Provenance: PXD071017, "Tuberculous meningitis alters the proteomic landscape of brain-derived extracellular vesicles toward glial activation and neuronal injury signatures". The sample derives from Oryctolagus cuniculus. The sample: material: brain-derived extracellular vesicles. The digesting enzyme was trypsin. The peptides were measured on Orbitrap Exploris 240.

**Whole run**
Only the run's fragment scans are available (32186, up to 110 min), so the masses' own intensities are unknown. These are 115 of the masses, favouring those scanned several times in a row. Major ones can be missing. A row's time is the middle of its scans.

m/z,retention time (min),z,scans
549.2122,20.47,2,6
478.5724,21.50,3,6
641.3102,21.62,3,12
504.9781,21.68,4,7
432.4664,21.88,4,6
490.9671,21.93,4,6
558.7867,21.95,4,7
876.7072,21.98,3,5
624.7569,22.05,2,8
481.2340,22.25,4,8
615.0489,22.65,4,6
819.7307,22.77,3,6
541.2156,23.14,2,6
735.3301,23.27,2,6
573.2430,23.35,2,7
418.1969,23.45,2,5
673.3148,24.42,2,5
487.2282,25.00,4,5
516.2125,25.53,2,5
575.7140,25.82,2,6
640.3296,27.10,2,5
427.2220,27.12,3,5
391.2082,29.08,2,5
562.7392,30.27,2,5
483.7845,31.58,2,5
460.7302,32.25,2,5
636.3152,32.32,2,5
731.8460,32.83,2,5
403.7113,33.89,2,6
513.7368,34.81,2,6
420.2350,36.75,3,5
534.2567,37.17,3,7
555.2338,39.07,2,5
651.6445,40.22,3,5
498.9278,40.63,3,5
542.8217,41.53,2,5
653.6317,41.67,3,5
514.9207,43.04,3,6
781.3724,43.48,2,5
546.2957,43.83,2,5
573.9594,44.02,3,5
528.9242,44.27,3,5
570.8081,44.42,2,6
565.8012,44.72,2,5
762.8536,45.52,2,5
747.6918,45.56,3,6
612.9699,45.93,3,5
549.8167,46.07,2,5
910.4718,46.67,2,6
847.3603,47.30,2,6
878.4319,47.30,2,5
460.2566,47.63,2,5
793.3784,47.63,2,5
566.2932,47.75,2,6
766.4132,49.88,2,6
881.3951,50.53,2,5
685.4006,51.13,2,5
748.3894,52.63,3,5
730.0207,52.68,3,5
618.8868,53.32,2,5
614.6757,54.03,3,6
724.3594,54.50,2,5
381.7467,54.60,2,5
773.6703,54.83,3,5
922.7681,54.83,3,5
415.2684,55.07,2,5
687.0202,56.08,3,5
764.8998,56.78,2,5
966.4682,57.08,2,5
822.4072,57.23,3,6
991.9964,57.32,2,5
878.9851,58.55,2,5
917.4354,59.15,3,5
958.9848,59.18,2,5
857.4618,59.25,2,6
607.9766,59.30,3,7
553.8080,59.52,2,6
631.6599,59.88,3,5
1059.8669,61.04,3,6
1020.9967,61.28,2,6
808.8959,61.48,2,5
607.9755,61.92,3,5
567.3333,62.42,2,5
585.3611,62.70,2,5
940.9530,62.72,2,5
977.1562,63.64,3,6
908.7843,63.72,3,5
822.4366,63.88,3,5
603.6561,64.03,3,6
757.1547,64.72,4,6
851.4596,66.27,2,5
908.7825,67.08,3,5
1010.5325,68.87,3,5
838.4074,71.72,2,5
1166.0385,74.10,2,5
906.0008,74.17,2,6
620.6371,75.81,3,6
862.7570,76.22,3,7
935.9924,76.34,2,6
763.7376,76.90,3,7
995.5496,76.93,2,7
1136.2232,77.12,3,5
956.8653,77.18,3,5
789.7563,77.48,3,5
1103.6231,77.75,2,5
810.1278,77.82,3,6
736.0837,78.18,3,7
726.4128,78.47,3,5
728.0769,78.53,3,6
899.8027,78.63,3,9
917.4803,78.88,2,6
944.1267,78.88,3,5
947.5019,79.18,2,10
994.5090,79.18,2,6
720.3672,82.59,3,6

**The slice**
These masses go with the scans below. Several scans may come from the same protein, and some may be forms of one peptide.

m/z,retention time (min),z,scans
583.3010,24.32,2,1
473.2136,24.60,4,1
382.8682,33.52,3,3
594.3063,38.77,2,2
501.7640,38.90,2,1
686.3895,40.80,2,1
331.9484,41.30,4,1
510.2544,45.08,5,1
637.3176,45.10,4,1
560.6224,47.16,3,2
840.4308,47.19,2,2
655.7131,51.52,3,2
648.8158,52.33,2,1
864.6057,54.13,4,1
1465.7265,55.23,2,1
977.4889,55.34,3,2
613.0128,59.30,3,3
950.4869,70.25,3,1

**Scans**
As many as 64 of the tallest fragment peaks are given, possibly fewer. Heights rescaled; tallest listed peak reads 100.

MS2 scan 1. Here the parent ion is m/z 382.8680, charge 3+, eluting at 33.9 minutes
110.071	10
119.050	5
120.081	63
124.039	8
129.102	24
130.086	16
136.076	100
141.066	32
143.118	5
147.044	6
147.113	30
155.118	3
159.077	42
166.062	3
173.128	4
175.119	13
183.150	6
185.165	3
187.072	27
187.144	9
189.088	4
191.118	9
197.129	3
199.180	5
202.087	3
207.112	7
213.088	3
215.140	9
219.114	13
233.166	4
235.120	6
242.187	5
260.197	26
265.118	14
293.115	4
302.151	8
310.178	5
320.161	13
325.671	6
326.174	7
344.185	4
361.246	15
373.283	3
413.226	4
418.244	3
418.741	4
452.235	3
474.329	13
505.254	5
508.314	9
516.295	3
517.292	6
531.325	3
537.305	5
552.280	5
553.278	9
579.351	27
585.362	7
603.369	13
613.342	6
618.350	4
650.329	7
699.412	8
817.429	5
ID: LSEGFSIHTR, 90%
Protein: Proteasome subunit beta type-1 (PSMB1, A0A5F9CPK4)
Ions assigned: {"immonium H": 110.071, "immonium F": 120.081, "a2": 173.128, "y1": 175.119, "y3": 413.226, "y5": 613.342, "y7": 817.429}

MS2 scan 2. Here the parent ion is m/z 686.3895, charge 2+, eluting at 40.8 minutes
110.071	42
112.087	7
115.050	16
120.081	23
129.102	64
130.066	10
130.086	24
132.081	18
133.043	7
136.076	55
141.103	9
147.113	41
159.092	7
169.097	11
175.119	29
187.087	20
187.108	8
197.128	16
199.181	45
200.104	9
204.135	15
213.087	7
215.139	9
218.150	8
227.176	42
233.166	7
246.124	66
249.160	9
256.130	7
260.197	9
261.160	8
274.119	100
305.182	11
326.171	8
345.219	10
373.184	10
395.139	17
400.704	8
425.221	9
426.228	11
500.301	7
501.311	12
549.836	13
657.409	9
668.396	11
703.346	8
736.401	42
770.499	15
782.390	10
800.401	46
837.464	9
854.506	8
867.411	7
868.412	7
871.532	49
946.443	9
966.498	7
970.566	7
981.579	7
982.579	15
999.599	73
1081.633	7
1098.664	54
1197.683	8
ID: SWVQTLRPVSAK, 99%
Protein: Tripeptidyl-peptidase 2 (TPP2, A0A5F9DCX4)
Ions assigned: {"immonium R-NH3": 112.087, "y1-H2O": 129.102, "y1-NH3": 130.086, "y1": 147.113, "immonium W": 159.092, "internal VS-H2O": 169.097, "internal VS": 187.108, "internal PV": 197.128, "internal TL": 215.139, "y2": 218.150, "a2": 246.124, "b2": 274.119, "y3": 305.182, "b3": 373.184, "y9++": 500.301, "y10++": 549.836, "y6": 657.409, "y8-NH3": 854.506, "y8": 871.532, "y9-H2O": 981.579, "y9-NH3": 982.579, "y9": 999.599, "y10-NH3": 1081.633, "y10": 1098.664}

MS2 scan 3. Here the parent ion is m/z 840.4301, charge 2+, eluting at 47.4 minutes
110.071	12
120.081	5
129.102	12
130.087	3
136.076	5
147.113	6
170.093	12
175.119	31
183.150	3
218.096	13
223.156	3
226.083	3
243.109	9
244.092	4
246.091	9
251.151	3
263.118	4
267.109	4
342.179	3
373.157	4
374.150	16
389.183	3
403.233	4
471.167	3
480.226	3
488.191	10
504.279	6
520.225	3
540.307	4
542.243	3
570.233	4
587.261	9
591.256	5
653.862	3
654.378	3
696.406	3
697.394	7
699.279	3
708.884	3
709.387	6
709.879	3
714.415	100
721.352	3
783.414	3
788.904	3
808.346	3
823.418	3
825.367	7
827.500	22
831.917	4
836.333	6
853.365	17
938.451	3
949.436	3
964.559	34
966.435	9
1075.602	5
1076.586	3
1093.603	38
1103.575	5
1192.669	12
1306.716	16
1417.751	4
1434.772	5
ID: NMQNVEHIPLTLDR, 99%
Protein: Proteasome subunit beta type-1 (PSMB1, A0A5F9CPK4)
Ions assigned: {"immonium H": 110.071, "y1": 175.119, "a2": 218.096, "internal HI-CO": 223.156, "internal QN": 243.109, "b2": 246.091, "internal HI": 251.151, "internal EH": 267.109, "internal QNV": 342.179, "b3": 374.150, "y3": 403.233, "b4-NH3": 471.167, "b4": 488.191, "y4": 504.279, "internal PLTLD": 540.307, "b5-NH3": 570.233, "b5": 587.261, "y11++": 653.862, "y6-H2O": 696.406, "y6-NH3": 697.394, "b6-NH3": 699.279, "y12-H2O++": 708.884, "y6": 714.415, "y13++": 783.414, "a7": 825.367, "y7": 827.500, "p-NH3++": 831.917, "b7-NH3": 836.333, "b7": 853.365, "y8": 964.559, "y9-NH3": 1076.586, "y9": 1093.603, "y10": 1192.669, "y11": 1306.716, "y12-NH3": 1417.751, "y12": 1434.772}

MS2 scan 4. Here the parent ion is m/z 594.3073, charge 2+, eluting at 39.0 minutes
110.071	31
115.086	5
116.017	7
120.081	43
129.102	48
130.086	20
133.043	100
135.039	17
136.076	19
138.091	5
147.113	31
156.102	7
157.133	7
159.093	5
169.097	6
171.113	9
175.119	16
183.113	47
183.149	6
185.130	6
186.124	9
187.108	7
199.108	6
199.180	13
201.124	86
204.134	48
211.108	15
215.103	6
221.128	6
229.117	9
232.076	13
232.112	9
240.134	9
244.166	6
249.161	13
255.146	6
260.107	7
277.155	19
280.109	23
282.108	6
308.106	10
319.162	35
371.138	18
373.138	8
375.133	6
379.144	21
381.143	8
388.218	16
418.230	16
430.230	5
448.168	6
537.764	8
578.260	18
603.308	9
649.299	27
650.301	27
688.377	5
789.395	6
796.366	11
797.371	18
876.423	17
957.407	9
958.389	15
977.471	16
ID: IPTSWTNPSGK, 99%
Protein: Tripeptidyl-peptidase 2 (TPP2, A0A5F9DCX4)
Ions assigned: {"y1-H2O": 129.102, "y1-NH3": 130.086, "y1": 147.113, "immonium W": 159.093, "a2": 183.149, "y2-H2O": 186.124, "y2-NH3": 187.108, "y2": 204.134, "y4": 388.218, "y10++": 537.764, "y6": 603.308, "y7": 789.395, "y8": 876.423, "y9": 977.471}

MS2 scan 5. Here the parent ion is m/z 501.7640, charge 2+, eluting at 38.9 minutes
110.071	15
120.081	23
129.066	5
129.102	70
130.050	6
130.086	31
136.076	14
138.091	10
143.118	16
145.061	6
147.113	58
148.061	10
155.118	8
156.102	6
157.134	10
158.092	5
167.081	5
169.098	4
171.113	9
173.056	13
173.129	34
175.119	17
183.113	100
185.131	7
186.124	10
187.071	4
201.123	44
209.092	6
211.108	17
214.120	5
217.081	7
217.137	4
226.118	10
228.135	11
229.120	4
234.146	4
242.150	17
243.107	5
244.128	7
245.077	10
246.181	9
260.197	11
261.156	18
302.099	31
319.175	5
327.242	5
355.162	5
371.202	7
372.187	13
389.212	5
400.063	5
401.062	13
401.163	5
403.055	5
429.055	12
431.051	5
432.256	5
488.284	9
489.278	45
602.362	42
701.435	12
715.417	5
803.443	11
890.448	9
ID: DGEVIGLSGR, 99%
Protein: Tripeptidyl-peptidase 2 (TPP2, A0A5F9DCX4)
Ions assigned: {"a2": 145.061, "y1-NH3": 158.092, "b2": 173.056, "y1": 175.119, "b3": 302.099, "y3": 319.175, "b4": 401.163, "y4": 432.256, "y5": 489.278, "y6": 602.362, "y7": 701.435}

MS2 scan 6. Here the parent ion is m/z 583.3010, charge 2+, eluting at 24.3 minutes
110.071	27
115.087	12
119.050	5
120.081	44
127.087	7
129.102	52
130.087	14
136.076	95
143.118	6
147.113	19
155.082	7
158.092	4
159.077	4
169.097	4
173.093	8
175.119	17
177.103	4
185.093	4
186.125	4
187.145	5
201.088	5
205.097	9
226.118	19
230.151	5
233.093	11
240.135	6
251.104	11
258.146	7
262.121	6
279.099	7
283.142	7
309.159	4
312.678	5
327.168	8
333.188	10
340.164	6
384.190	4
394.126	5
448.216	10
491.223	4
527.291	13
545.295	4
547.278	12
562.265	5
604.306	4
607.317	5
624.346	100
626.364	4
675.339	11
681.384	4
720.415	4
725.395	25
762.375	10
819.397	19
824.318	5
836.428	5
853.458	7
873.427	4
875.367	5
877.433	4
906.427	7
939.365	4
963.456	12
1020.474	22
ID: TGGPQTPPSAPR, 99%
Protein: Proline rich transmembrane protein 3 (PRRT3, G1SL78)
Ions assigned: {"y1-NH3": 158.092, "b2": 159.077, "y1": 175.119, "internal GPQ": 283.142, "y6++": 312.678, "internal PQT": 327.168, "internal GGPQ": 340.164, "internal GPQT": 384.190, "y5": 527.291, "y6-NH3": 607.317, "y6": 624.346, "y7": 725.395, "y8-NH3": 836.428, "y8": 853.458}

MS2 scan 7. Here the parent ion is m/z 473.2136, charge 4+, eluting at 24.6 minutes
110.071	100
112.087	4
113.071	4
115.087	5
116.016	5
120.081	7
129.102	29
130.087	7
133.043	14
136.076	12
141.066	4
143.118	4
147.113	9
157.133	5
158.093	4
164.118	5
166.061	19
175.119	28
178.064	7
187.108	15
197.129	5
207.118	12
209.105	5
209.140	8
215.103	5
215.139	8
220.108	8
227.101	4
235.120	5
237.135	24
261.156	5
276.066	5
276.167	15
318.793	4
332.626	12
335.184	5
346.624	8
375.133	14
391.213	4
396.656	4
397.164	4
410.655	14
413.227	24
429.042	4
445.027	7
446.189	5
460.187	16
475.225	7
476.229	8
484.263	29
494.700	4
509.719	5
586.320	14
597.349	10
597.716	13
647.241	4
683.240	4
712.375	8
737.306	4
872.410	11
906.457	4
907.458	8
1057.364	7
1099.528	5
ID: VHC(+57.02)C(+57.02)PHGAVC(+57.02)DLAHTR, 99%
Protein: Granulin (GRN, A0A5F9DB31)
Ions assigned: {"immonium H": 110.071, "immonium R-NH3": 112.087, "immonium C(cam)": 133.043, "y1-NH3": 158.093, "y1": 175.119, "y3++": 207.118, "internal AH": 209.105, "a2": 209.140, "internal PH": 235.120, "b2": 237.135, "internal C(+57.02)D": 276.066, "y2": 276.167, "internal VC(+57.02)D": 375.133, "b3": 397.164, "y3": 413.227, "b8++": 460.187, "y4": 484.263, "b9++": 509.719, "y5": 597.349, "b11++": 647.241, "y6": 712.375, "y7": 872.410, "y10": 1099.528}

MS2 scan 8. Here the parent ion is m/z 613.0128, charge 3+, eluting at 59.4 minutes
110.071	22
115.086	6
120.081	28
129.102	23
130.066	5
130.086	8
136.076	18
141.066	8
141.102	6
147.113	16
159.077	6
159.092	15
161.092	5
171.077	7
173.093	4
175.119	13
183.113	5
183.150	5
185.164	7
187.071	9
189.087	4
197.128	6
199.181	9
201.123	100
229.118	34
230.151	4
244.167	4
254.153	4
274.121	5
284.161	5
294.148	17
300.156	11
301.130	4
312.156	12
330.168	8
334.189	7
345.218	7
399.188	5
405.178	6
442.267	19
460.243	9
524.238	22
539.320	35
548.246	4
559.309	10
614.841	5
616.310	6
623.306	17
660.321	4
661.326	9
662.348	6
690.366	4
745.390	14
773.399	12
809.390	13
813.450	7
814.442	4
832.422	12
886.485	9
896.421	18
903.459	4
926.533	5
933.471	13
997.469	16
ID: ADIIPVHYYLIPPPTK, 90%
Protein: Tripeptidyl-peptidase 2 (TPP2, A0A5F9DCX4)
Ions assigned: {"immonium H": 110.071, "y1-H2O": 129.102, "y1-NH3": 130.086, "immonium Y": 136.076, "y1": 147.113, "a2": 159.077, "b2": 187.071, "y2-H2O": 230.151, "b3": 300.156, "internal PVH": 334.189, "y3": 345.218, "y4": 442.267, "y5": 539.320, "y10++": 614.841, "internal PVHYYL": 773.399}
Further peaks fit a co-eluting peptide: DLTSWVTEM(+15.99)K, 2+, precursor 613.29. Ions: b2 229.118, y2 294.148, b3 330.168, y4 524.238, y5 623.306, y6 809.390, y7 896.421, y8 997.469

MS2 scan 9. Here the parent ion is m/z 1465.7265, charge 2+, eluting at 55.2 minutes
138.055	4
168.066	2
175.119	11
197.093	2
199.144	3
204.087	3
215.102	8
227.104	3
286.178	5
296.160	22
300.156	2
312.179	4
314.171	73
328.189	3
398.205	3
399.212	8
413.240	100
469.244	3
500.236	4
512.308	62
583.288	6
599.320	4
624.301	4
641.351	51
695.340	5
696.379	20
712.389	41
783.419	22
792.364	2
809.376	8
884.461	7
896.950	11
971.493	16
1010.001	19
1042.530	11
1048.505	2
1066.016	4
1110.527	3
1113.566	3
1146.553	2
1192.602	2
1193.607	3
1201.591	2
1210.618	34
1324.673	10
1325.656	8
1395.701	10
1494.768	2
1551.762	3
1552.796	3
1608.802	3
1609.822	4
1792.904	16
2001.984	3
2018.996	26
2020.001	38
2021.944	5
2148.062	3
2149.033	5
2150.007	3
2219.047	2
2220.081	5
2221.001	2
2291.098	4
ID: (+42.01)-ATVVVEAAEPEPSGGVANPAASTSPSLSHR, 99%
Protein: Microtubule-associated protein 1B/S N-terminal domain-containing protein (A0A5F9CTE8)
Ions assigned: {"y1": 175.119, "b2-H2O": 197.093, "internal VV": 199.144, "b2": 215.102, "internal EP": 227.104, "a3": 286.178, "b3-H2O": 296.160, "internal VEA": 300.156, "y2": 312.179, "b3": 314.171, "internal VVE": 328.189, "internal PSGGV": 398.205, "y3": 399.212, "b4": 413.240, "internal PSGGVA": 469.244, "b5": 512.308, "y5": 599.320, "b6": 641.351, "y6": 696.379, "b7": 712.389, "b8": 783.419, "y8": 884.461, "y19++": 896.950, "y9": 971.493, "y21++": 1010.001, "y10": 1042.530, "y22-NH3++": 1066.016, "y11": 1113.566, "y12-H2O": 1192.602, "y12-H2O M+1": 1193.607, "y12": 1210.618, "y13": 1324.673, "y14": 1395.701, "y15": 1494.768, "y17": 1608.802, "y19": 1792.904, "y21-NH3": 2001.984, "y21": 2018.996, "y21 M+1": 2020.001, "b23": 2148.062}

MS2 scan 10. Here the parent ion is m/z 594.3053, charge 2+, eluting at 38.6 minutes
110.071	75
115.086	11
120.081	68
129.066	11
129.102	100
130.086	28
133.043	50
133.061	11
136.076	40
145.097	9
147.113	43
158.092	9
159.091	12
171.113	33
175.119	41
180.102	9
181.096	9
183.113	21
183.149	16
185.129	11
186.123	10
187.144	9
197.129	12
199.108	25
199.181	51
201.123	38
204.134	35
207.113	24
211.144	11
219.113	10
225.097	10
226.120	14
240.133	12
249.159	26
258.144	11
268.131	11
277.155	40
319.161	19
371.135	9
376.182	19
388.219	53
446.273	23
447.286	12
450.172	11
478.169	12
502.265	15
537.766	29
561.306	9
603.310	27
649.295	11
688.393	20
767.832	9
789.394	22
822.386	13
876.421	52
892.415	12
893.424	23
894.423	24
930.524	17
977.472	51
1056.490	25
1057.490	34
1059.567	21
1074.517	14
Same precursor as scan 4 and at about the same time. Recurring here: that scan's y1, y2, y4, y6, y7, y8, y9 and y10++.
ID: IPTSWTNPSGK, 99%
Protein: Tripeptidyl-peptidase 2 (TPP2, A0A5F9DCX4)
Ions assigned: {"y1-H2O": 129.102, "y1-NH3": 130.086, "y1": 147.113, "immonium W": 159.091, "a2": 183.149, "y2-H2O": 186.123, "y2": 204.134, "b2": 211.144, "y4": 388.219, "y5": 502.265, "y10++": 537.766, "y6": 603.310, "y7": 789.394, "y8": 876.421, "y9": 977.472, "y10-NH3": 1057.490, "y10": 1074.517}

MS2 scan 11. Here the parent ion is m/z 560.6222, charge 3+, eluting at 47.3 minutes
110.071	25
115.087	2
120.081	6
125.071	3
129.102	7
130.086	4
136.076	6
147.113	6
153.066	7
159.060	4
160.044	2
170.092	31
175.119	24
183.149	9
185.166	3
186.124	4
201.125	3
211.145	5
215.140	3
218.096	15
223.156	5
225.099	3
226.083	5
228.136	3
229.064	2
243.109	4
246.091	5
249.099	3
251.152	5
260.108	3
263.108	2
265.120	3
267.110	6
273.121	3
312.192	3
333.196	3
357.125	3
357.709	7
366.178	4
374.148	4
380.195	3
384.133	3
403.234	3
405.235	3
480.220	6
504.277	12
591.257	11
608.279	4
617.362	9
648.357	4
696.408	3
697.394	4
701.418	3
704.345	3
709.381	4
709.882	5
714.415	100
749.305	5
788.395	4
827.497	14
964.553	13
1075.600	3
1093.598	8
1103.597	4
The same neutral mass as scan 3, at another charge and at about the same time. Shared peaks include that scan's b3, y1, y3, y4, y6, y7, y8 and y9.
ID: NMQNVEHIPLTLDR, 99%
Protein: Proteasome subunit beta type-1 (PSMB1, A0A5F9CPK4)
Ions assigned: {"immonium H": 110.071, "y1": 175.119, "internal IP-CO": 183.149, "internal IP": 211.145, "internal LT": 215.140, "a2": 218.096, "internal HI-CO": 223.156, "b2-NH3": 229.064, "internal QN": 243.109, "b2": 246.091, "internal EH-H2O": 249.099, "internal HI": 251.152, "internal MQ": 260.108, "internal EH": 267.110, "y2-NH3": 273.121, "internal PLT": 312.192, "b3-NH3": 357.125, "y6++": 357.709, "internal VEH": 366.178, "b3": 374.148, "internal EHI": 380.195, "y3": 403.234, "internal NVEH": 480.220, "y4": 504.277, "y5": 617.362, "y6-H2O": 696.408, "y6-NH3": 697.394, "y12-NH3++": 709.381, "y12-NH3++ M+1": 709.882, "y6": 714.415, "y7": 827.497, "y8": 964.553, "y9": 1093.598}

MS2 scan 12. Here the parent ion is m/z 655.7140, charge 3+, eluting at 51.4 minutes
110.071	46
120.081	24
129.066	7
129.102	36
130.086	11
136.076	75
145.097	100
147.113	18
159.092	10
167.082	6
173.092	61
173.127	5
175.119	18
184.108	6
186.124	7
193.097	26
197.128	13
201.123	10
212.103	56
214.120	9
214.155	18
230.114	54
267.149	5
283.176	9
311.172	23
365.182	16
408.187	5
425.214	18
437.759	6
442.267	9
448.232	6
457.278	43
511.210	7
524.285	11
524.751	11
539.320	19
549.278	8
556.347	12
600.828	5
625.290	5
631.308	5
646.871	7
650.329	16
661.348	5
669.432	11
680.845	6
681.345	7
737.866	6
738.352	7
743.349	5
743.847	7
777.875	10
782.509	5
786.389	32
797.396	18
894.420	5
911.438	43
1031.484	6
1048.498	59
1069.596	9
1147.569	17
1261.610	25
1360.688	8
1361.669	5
Against scan 8, this peptide measures about 128.10 Da heavier. Recurring here: that scan's y1, y4 and y5.
ID: KADIIPVHYYLIPPPTK, 90%
Protein: Tripeptidyl-peptidase 2 (TPP2, A0A5F9DCX4)
Ions assigned: {"immonium H": 110.071, "y1-H2O": 129.102, "y1-NH3": 130.086, "immonium Y": 136.076, "y1": 147.113, "b8++": 437.759, "y4": 442.267, "y5": 539.320, "b10++": 600.828}
Further peaks fit a co-eluting peptide: TAGYPNVNVHNFTTSWR, 3+, precursor 655.32. Ions: b2 173.092, y1 175.119, b3 230.114, y3 448.232, y4 549.278, y5 650.329, y6 797.396, y7 911.438, y8 1048.498, y9 1147.569, y10 1261.610, y11 1360.688

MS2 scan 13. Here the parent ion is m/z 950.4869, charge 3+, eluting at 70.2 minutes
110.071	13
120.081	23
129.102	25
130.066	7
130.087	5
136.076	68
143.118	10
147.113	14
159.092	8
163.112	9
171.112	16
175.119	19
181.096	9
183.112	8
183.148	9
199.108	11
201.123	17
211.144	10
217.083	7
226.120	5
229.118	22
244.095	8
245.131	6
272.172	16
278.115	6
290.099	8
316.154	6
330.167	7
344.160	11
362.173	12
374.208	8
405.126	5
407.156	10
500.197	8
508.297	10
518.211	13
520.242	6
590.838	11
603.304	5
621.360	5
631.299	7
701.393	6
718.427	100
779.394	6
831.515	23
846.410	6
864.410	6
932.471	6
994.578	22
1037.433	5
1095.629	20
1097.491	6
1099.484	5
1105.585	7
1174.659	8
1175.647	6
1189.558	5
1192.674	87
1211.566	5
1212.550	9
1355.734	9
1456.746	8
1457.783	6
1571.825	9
ID: LDSSDIYNELKDTYPTYLPLYVAR, 90%
Protein: Tripeptidyl-peptidase 2 (TPP2, A0A5F9DCX4)
Ions assigned: {"immonium Y": 136.076, "internal VA-CO": 143.118, "internal VA": 171.112, "y1": 175.119, "internal PT-H2O": 181.096, "internal LP-CO": 183.148, "internal PT": 199.108, "a2": 201.123, "internal LP": 211.144, "internal DT": 217.083, "b2": 229.118, "internal NE": 244.095, "internal YN": 278.115, "internal DSS": 290.099, "b3": 316.154, "internal TYP-H2O": 344.160, "internal TYP": 362.173, "internal YLP": 374.208, "internal DSSD": 405.126, "internal YNE": 407.156, "b5-H2O": 500.197, "y4": 508.297, "b5": 518.211, "internal IYNE": 520.242, "a6": 603.304, "y5": 621.360, "b6": 631.299, "y6-NH3": 701.393, "y6": 718.427, "y7": 831.515, "y8": 994.578, "b9": 1037.433, "y9": 1095.629, "y10-H2O": 1174.659, "y10-NH3": 1175.647, "y10": 1192.674, "y11": 1355.734, "y13": 1571.825}

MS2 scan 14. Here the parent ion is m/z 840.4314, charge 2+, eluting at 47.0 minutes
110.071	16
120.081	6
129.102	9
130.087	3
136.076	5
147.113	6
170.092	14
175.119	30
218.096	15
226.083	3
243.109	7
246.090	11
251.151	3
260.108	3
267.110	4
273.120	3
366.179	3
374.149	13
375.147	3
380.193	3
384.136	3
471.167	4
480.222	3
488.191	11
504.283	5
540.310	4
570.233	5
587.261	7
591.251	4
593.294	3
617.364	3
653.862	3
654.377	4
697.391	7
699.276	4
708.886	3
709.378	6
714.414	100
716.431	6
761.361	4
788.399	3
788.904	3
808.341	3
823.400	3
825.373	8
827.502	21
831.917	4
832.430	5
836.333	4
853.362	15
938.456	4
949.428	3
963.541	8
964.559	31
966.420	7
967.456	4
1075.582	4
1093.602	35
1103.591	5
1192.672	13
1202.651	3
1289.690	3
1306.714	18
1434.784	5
Same precursor as scan 3 and at about the same time. Shared peaks include scan 3's y6, y7, y8, y9, y10, y11, y11++ and y12.
ID: NMQNVEHIPLTLDR, 99%
Protein: Proteasome subunit beta type-1 (PSMB1, A0A5F9CPK4)
Ions assigned: {"immonium H": 110.071, "y1": 175.119, "a2": 218.096, "internal QN": 243.109, "b2": 246.090, "internal HI": 251.151, "internal MQ": 260.108, "internal EH": 267.110, "y2-NH3": 273.120, "internal VEH": 366.179, "b3": 374.149, "internal EHI": 380.193, "b4-NH3": 471.167, "internal NVEH": 480.222, "b4": 488.191, "y4": 504.283, "b5-NH3": 570.233, "b5": 587.261, "y5": 617.364, "y11++": 653.862, "y6-NH3": 697.391, "b6-NH3": 699.276, "y12-H2O++": 708.886, "y12-NH3++": 709.378, "y6": 714.414, "a7": 825.373, "y7": 827.502, "p-NH3++": 831.917, "b7-NH3": 836.333, "b7": 853.362, "b8-NH3": 949.428, "y8": 964.559, "y9-H2O": 1075.582, "y9": 1093.602, "y10": 1192.672, "y11-NH3": 1289.690, "y11": 1306.714, "y12": 1434.784}

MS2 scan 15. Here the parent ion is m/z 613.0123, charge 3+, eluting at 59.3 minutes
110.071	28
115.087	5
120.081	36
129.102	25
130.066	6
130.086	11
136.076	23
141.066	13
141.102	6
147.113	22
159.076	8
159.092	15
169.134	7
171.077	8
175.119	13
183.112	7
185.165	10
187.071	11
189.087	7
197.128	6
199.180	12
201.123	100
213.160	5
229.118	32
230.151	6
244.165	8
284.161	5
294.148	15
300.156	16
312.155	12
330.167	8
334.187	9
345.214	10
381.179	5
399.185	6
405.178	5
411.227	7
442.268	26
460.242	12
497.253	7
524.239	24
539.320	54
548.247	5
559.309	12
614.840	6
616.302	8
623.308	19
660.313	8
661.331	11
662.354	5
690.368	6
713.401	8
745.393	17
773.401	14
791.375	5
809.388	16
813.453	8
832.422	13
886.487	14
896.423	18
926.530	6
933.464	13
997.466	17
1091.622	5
The same precursor as scan 8 and at about the same time. The peaks in common include that scan's b2, b3, y1, y3, y4, y5 and y10++.
ID: ADIIPVHYYLIPPPTK, 99%
Protein: Tripeptidyl-peptidase 2 (TPP2, A0A5F9DCX4)
Ions assigned: {"immonium H": 110.071, "y1-H2O": 129.102, "y1-NH3": 130.086, "immonium Y": 136.076, "y1": 147.113, "a2": 159.076, "b2": 187.071, "y2-H2O": 230.151, "b3": 300.156, "internal PVH": 334.187, "y3": 345.214, "y4": 442.268, "internal PVHY": 497.253, "y5": 539.320, "y10++": 614.840, "internal PVHYY": 660.313, "internal PVHYYL": 773.401, "y9": 1091.622}
Further peaks fit a co-eluting peptide: DLTSWVTEM(+15.99)K, 2+, precursor 613.29. Ions: b2 229.118, y2 294.148, b3 330.167, y4 524.239, y5 623.308, y6 809.388, y7 896.423, y8 997.466

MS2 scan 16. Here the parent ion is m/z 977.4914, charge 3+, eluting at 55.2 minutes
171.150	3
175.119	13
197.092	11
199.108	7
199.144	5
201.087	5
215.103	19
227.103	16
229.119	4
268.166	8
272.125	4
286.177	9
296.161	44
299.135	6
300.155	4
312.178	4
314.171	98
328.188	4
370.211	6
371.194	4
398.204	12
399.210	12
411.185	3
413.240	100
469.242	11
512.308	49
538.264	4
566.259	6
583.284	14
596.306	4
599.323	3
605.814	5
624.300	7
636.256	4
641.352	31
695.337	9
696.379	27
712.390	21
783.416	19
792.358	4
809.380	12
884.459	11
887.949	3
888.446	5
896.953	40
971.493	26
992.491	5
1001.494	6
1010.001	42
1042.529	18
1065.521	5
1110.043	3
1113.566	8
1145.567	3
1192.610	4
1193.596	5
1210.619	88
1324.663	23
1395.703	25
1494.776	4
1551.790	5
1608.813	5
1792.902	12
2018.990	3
The same neutral mass as scan 9, at another charge and at about the same time. Recurring here: scan 9's y13, y14, y15, y17, y19, y19++, y21 and y21++.
ID: (+42.01)-ATVVVEAAEPEPSGGVANPAASTSPSLSHR, 99%
Protein: Microtubule-associated protein 1B/S N-terminal domain-containing protein (A0A5F9CTE8)
Ions assigned: {"internal VV-CO": 171.150, "y1": 175.119, "b2-H2O": 197.092, "internal EP-CO": 199.108, "internal VV": 199.144, "internal EA": 201.087, "b2": 215.103, "internal EP": 227.103, "internal VE": 229.119, "internal EAA": 272.125, "a3": 286.177, "b3-H2O": 296.161, "internal PSGG": 299.135, "internal VEA": 300.155, "y2": 312.178, "b3": 314.171, "internal VVE": 328.188, "internal VEAA": 371.194, "internal PSGGV": 398.204, "y3": 399.210, "internal PEPS": 411.185, "b4": 413.240, "internal PSGGVA": 469.242, "b5": 512.308, "y5": 599.323, "y12++": 605.814, "b6": 641.352, "y6": 696.379, "b7": 712.390, "y8": 884.459, "y19-H2O++": 887.949, "y19-NH3++": 888.446, "y19++": 896.953, "y9": 971.493, "y21-NH3++": 1001.494, "y21++": 1010.001, "y10": 1042.529, "y22-H2O++": 1065.521, "y23++": 1110.043, "y11": 1113.566, "y24++": 1145.567, "y12-H2O": 1192.610, "y12-NH3": 1193.596, "y12": 1210.619, "y13": 1324.663, "y14": 1395.703, "y15": 1494.776, "y16": 1551.790, "y17": 1608.813, "y19": 1792.902, "y21": 2018.990}

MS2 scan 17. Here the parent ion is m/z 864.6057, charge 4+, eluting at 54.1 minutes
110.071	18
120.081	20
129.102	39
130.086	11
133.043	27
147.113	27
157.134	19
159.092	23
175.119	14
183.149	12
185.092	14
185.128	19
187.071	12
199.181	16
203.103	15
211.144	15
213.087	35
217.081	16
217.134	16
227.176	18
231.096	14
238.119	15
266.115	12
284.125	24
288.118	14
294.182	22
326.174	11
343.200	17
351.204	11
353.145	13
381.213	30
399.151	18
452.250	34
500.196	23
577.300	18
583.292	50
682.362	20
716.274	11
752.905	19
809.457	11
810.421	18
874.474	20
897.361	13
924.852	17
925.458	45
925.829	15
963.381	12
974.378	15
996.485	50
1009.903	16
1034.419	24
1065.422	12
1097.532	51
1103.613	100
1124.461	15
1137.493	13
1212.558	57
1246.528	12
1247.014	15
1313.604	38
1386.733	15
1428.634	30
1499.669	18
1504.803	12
ID: LASGAWGC(+57.02)C(+57.02)PFTQAVC(+57.02)C(+57.02)EDHIHC(+57.02)C(+57.02)PEGFK picked at isotope +1, 90%
Protein: Granulin (GRN, A0A5F9DB31)
Ions assigned: {"immonium H": 110.071, "immonium F": 120.081, "y1-H2O": 129.102, "y1-NH3": 130.086, "immonium C(cam)": 133.043, "y1": 147.113, "a2": 157.134, "immonium W": 159.092, "b2": 185.128, "internal PEG-H2O": 266.115, "internal PEG": 284.125, "y2": 294.182, "y3": 351.204, "y5": 577.300, "y7": 897.361, "y14++": 924.852, "b9": 963.381, "y15++": 974.378, "y16++": 1009.903, "y8": 1034.419, "y17-NH3++": 1065.422, "y18++": 1124.461, "y20++": 1246.528}

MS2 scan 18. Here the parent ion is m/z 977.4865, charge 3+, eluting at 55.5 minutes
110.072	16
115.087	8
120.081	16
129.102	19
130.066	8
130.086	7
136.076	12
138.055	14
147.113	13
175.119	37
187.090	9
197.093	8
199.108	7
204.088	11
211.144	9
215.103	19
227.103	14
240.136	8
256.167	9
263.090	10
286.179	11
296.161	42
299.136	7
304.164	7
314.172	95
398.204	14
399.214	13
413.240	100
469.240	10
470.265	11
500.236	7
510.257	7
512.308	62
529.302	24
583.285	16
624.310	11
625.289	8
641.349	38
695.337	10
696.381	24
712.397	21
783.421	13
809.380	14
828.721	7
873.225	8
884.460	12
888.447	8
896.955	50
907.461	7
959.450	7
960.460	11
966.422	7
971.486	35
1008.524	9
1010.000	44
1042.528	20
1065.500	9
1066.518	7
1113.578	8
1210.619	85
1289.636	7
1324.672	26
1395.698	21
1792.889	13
Same neutral mass as scan 9, at another charge and at about the same time. Recurring here: scan 9's y10, y11, y12, y13, y14, y19, y19++ and y21++.
ID: (+42.01)-ATVVVEAAEPEPSGGVANPAASTSPSLSHR, 99%
Protein: Microtubule-associated protein 1B/S N-terminal domain-containing protein (A0A5F9CTE8)
Ions assigned: {"immonium H": 110.072, "y1": 175.119, "b2-H2O": 197.093, "internal EP-CO": 199.108, "b2": 215.103, "internal EP": 227.103, "internal PAA": 240.136, "a3": 286.179, "b3-H2O": 296.161, "internal PSGG": 299.136, "b3": 314.172, "internal PSGGV": 398.204, "y3": 399.214, "b4": 413.240, "internal PSGGVA": 469.240, "b5": 512.308, "b6": 641.349, "y6": 696.381, "b7": 712.397, "b8": 783.421, "y8": 884.460, "y19-NH3++": 888.447, "y19++": 896.955, "y9": 971.486, "y21++": 1010.000, "y10": 1042.528, "y11": 1113.578, "y12": 1210.619, "y13": 1324.672, "y14": 1395.698, "y19": 1792.889}

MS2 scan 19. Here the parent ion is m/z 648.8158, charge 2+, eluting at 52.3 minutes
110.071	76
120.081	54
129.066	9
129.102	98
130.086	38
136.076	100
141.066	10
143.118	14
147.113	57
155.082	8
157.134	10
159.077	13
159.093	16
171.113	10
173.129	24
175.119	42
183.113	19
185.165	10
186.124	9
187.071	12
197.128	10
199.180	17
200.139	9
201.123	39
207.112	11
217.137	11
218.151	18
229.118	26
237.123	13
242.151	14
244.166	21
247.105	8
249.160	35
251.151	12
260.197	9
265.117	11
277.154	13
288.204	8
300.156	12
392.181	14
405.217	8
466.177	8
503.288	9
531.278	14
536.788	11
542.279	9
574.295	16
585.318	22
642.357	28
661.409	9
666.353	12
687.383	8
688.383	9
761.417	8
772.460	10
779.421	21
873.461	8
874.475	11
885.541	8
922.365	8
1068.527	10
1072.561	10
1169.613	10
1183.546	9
ID: LDSSDIYNELK, 90%
Protein: Tripeptidyl-peptidase 2 (TPP2, A0A5F9DCX4)
Ions assigned: {"y1-H2O": 129.102, "y1-NH3": 130.086, "immonium Y": 136.076, "y1": 147.113, "a2": 201.123, "b2": 229.118, "y2": 260.197, "internal DIY": 392.181, "y4": 503.288, "y5": 666.353, "y6-H2O": 761.417, "y6": 779.421, "y9": 1068.527, "y10": 1183.546}

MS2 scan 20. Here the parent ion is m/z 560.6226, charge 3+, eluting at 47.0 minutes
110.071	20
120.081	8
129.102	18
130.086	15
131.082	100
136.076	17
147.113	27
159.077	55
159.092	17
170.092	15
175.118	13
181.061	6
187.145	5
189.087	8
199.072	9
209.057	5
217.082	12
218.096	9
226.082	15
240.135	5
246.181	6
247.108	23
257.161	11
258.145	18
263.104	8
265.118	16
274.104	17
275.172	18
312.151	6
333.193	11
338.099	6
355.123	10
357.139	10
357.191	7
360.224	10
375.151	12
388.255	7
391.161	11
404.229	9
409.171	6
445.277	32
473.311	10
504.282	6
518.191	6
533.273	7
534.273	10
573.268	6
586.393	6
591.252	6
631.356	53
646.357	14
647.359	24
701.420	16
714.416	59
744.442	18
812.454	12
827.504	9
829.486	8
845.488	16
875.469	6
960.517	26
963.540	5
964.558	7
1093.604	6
The same neutral mass as scan 3, in a different charge state and at about the same time. Recurring here: scan 3's y1, y4, y6, y7, y8 and y9.
ID: NMQNVEHIPLTLDR, 90%
Protein: Proteasome subunit beta type-1 (PSMB1, A0A5F9CPK4)
Ions assigned: {"immonium H": 110.071, "y1": 175.118, "a2": 218.096, "y4": 504.282, "y6": 714.416, "y7": 827.504, "y8": 964.558, "y9": 1093.604}
Further peaks fit a co-eluting peptide: SADTLWGIQK, 2+, precursor 559.80. Ions: y1 147.113, b2 159.077, b3 274.104, y2 275.172, b4 375.151, y3 388.255, y4 445.277, y5 631.356, y6 744.442, y7 845.488, y8 960.517

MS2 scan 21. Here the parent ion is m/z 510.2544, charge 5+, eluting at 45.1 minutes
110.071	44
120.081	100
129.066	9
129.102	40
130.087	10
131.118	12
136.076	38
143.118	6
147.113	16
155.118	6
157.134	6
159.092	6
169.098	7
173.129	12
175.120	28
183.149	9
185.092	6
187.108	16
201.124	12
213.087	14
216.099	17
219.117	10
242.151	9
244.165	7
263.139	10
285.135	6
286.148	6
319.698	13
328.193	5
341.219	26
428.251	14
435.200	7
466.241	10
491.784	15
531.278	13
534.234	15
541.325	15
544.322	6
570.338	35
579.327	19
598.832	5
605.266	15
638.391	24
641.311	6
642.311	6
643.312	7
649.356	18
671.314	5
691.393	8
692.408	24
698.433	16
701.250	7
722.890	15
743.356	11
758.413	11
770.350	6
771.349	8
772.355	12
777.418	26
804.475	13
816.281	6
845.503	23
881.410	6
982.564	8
ID: VNESSHYDVAFTDVHFKPGQIR picked at isotope +1, 80% or VN(+0.98)ESSHYDVAFTDVHFKPGQIR, 5%
The 1 Da shift has two readings: isotope or deamidation.
Protein: Tripeptidyl-peptidase 2 (TPP2, A0A5F9DCX4)
Ions assigned, taking the likeliest candidate: {"immonium H": 110.071, "immonium F": 120.081, "immonium Y": 136.076, "y1": 175.120, "y8+++": 328.193, "y8++": 491.784, "y5": 570.338, "y10++": 598.832, "y11++": 649.356, "y6": 698.433, "y12++": 722.890, "y13++": 758.413, "y7": 845.503, "y8": 982.564}

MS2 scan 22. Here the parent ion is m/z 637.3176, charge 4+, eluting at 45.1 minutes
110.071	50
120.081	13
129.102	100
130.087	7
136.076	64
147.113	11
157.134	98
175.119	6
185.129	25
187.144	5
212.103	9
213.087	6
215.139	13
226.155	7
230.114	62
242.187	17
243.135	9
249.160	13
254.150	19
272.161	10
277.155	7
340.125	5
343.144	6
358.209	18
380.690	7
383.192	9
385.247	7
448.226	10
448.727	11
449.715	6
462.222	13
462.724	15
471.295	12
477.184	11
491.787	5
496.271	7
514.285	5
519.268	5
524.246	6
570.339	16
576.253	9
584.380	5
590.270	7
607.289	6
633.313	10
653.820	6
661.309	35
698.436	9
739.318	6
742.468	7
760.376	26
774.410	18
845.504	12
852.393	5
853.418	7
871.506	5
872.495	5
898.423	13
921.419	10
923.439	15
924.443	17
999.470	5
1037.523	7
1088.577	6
ID: VNESSHYDVAFTDVHFKPGQIR, 60%
Protein: Tripeptidyl-peptidase 2 (TPP2, A0A5F9DCX4), if the peptide is right
Ions assigned: {"immonium H": 110.071, "immonium F": 120.081, "immonium Y": 136.076, "y1": 175.119, "y8++": 491.787, "y5": 570.339, "y6": 698.436, "y7": 845.504}

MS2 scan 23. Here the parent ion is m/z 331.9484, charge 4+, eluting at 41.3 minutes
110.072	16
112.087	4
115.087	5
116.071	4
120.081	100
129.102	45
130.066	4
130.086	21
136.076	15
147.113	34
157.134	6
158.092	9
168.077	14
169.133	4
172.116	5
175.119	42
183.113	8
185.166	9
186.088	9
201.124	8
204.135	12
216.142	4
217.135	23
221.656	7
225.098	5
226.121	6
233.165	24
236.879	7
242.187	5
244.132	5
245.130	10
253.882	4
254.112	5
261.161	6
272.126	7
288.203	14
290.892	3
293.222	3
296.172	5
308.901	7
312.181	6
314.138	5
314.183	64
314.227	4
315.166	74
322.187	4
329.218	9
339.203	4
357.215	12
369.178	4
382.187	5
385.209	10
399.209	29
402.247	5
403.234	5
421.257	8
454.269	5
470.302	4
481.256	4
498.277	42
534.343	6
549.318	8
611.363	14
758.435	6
ID: LKDLPFIVSHR, 99%
Protein: Tripeptidyl-peptidase 2 (TPP2, A0A5F9DCX4)
Ions assigned: {"immonium H": 110.072, "immonium R-NH3": 112.087, "immonium F": 120.081, "y1-NH3": 158.092, "y1": 175.119, "b2": 242.187, "y2": 312.181, "a3": 329.218, "b3-H2O": 339.203, "b3": 357.215, "y3-NH3": 382.187, "y3": 399.209, "internal KDLP": 454.269, "b4": 470.302, "y4-NH3": 481.256, "y4": 498.277, "y5": 611.363, "y6": 758.435}

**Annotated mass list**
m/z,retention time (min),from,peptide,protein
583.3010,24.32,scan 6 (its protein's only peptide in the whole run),TGGPQTPPSAPR,PRRT3 (rests on one peptide)
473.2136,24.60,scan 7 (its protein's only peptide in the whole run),VHC(+57.02)C(+57.02)PHGAVC(+57.02)DLAHTR,GRN (rests on one peptide)
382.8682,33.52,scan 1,LSEGFSIHTR,PSMB1
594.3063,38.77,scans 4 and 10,IPTSWTNPSGK,TPP2
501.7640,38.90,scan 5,DGEVIGLSGR,TPP2
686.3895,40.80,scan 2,SWVQTLRPVSAK,TPP2
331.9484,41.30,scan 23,LKDLPFIVSHR,TPP2
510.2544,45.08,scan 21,VNESSHYDVAFTDVHFKPGQIR picked at isotope +1 (uncertain),TPP2
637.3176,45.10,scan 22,VNESSHYDVAFTDVHFKPGQIR (uncertain),"TPP2, if the peptide is right"
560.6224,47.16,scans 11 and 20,NMQNVEHIPLTLDR,PSMB1
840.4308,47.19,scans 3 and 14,NMQNVEHIPLTLDR,PSMB1
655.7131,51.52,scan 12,KADIIPVHYYLIPPPTK,TPP2
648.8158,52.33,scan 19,LDSSDIYNELK,TPP2
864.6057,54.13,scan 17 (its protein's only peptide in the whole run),LASGAWGC(+57.02)C(+57.02)PFTQAVC(+57.02)C(+57.02)EDHIHC(+57.02)C(+57.02)PEGFK picked at isotope +1,GRN (rests on one peptide)
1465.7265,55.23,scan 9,(+42.01)-ATVVVEAAEPEPSGGVANPAASTSPSLSHR,Microtubule-associated protein 1B/S N-terminal domain-containing protein (A0A5F9CTE8)
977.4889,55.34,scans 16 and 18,(+42.01)-ATVVVEAAEPEPSGGVANPAASTSPSLSHR,Microtubule-associated protein 1B/S N-terminal domain-containing protein (A0A5F9CTE8)
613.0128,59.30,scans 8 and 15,ADIIPVHYYLIPPPTK,TPP2
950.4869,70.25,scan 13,LDSSDIYNELKDTYPTYLPLYVAR,TPP2

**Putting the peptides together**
- Scans 1, 3, 11, 14 and 20: 2 peptides of Proteasome subunit beta type-1 (PSMB1, A0A5F9CPK4). These scans cover residues 183-192 and 311-324 of its 367 residues.
- Scans 2, 4, 5, 8, 10, 12, 13, 15, 19, 21 and 23: 9 peptides of Tripeptidyl-peptidase 2 (TPP2, A0A5F9DCX4). These scans cover residues 86-95, 99-109, 639-660, 792-803, 903-913, 983-999 and 1036-1059 of its 1249 residues. Scan 22 may belong here too.
- Scans 7 and 17: 2 peptides of Granulin (GRN, A0A5F9DB31). These scans cover residues 162-177 and 301-329 of its 626 residues.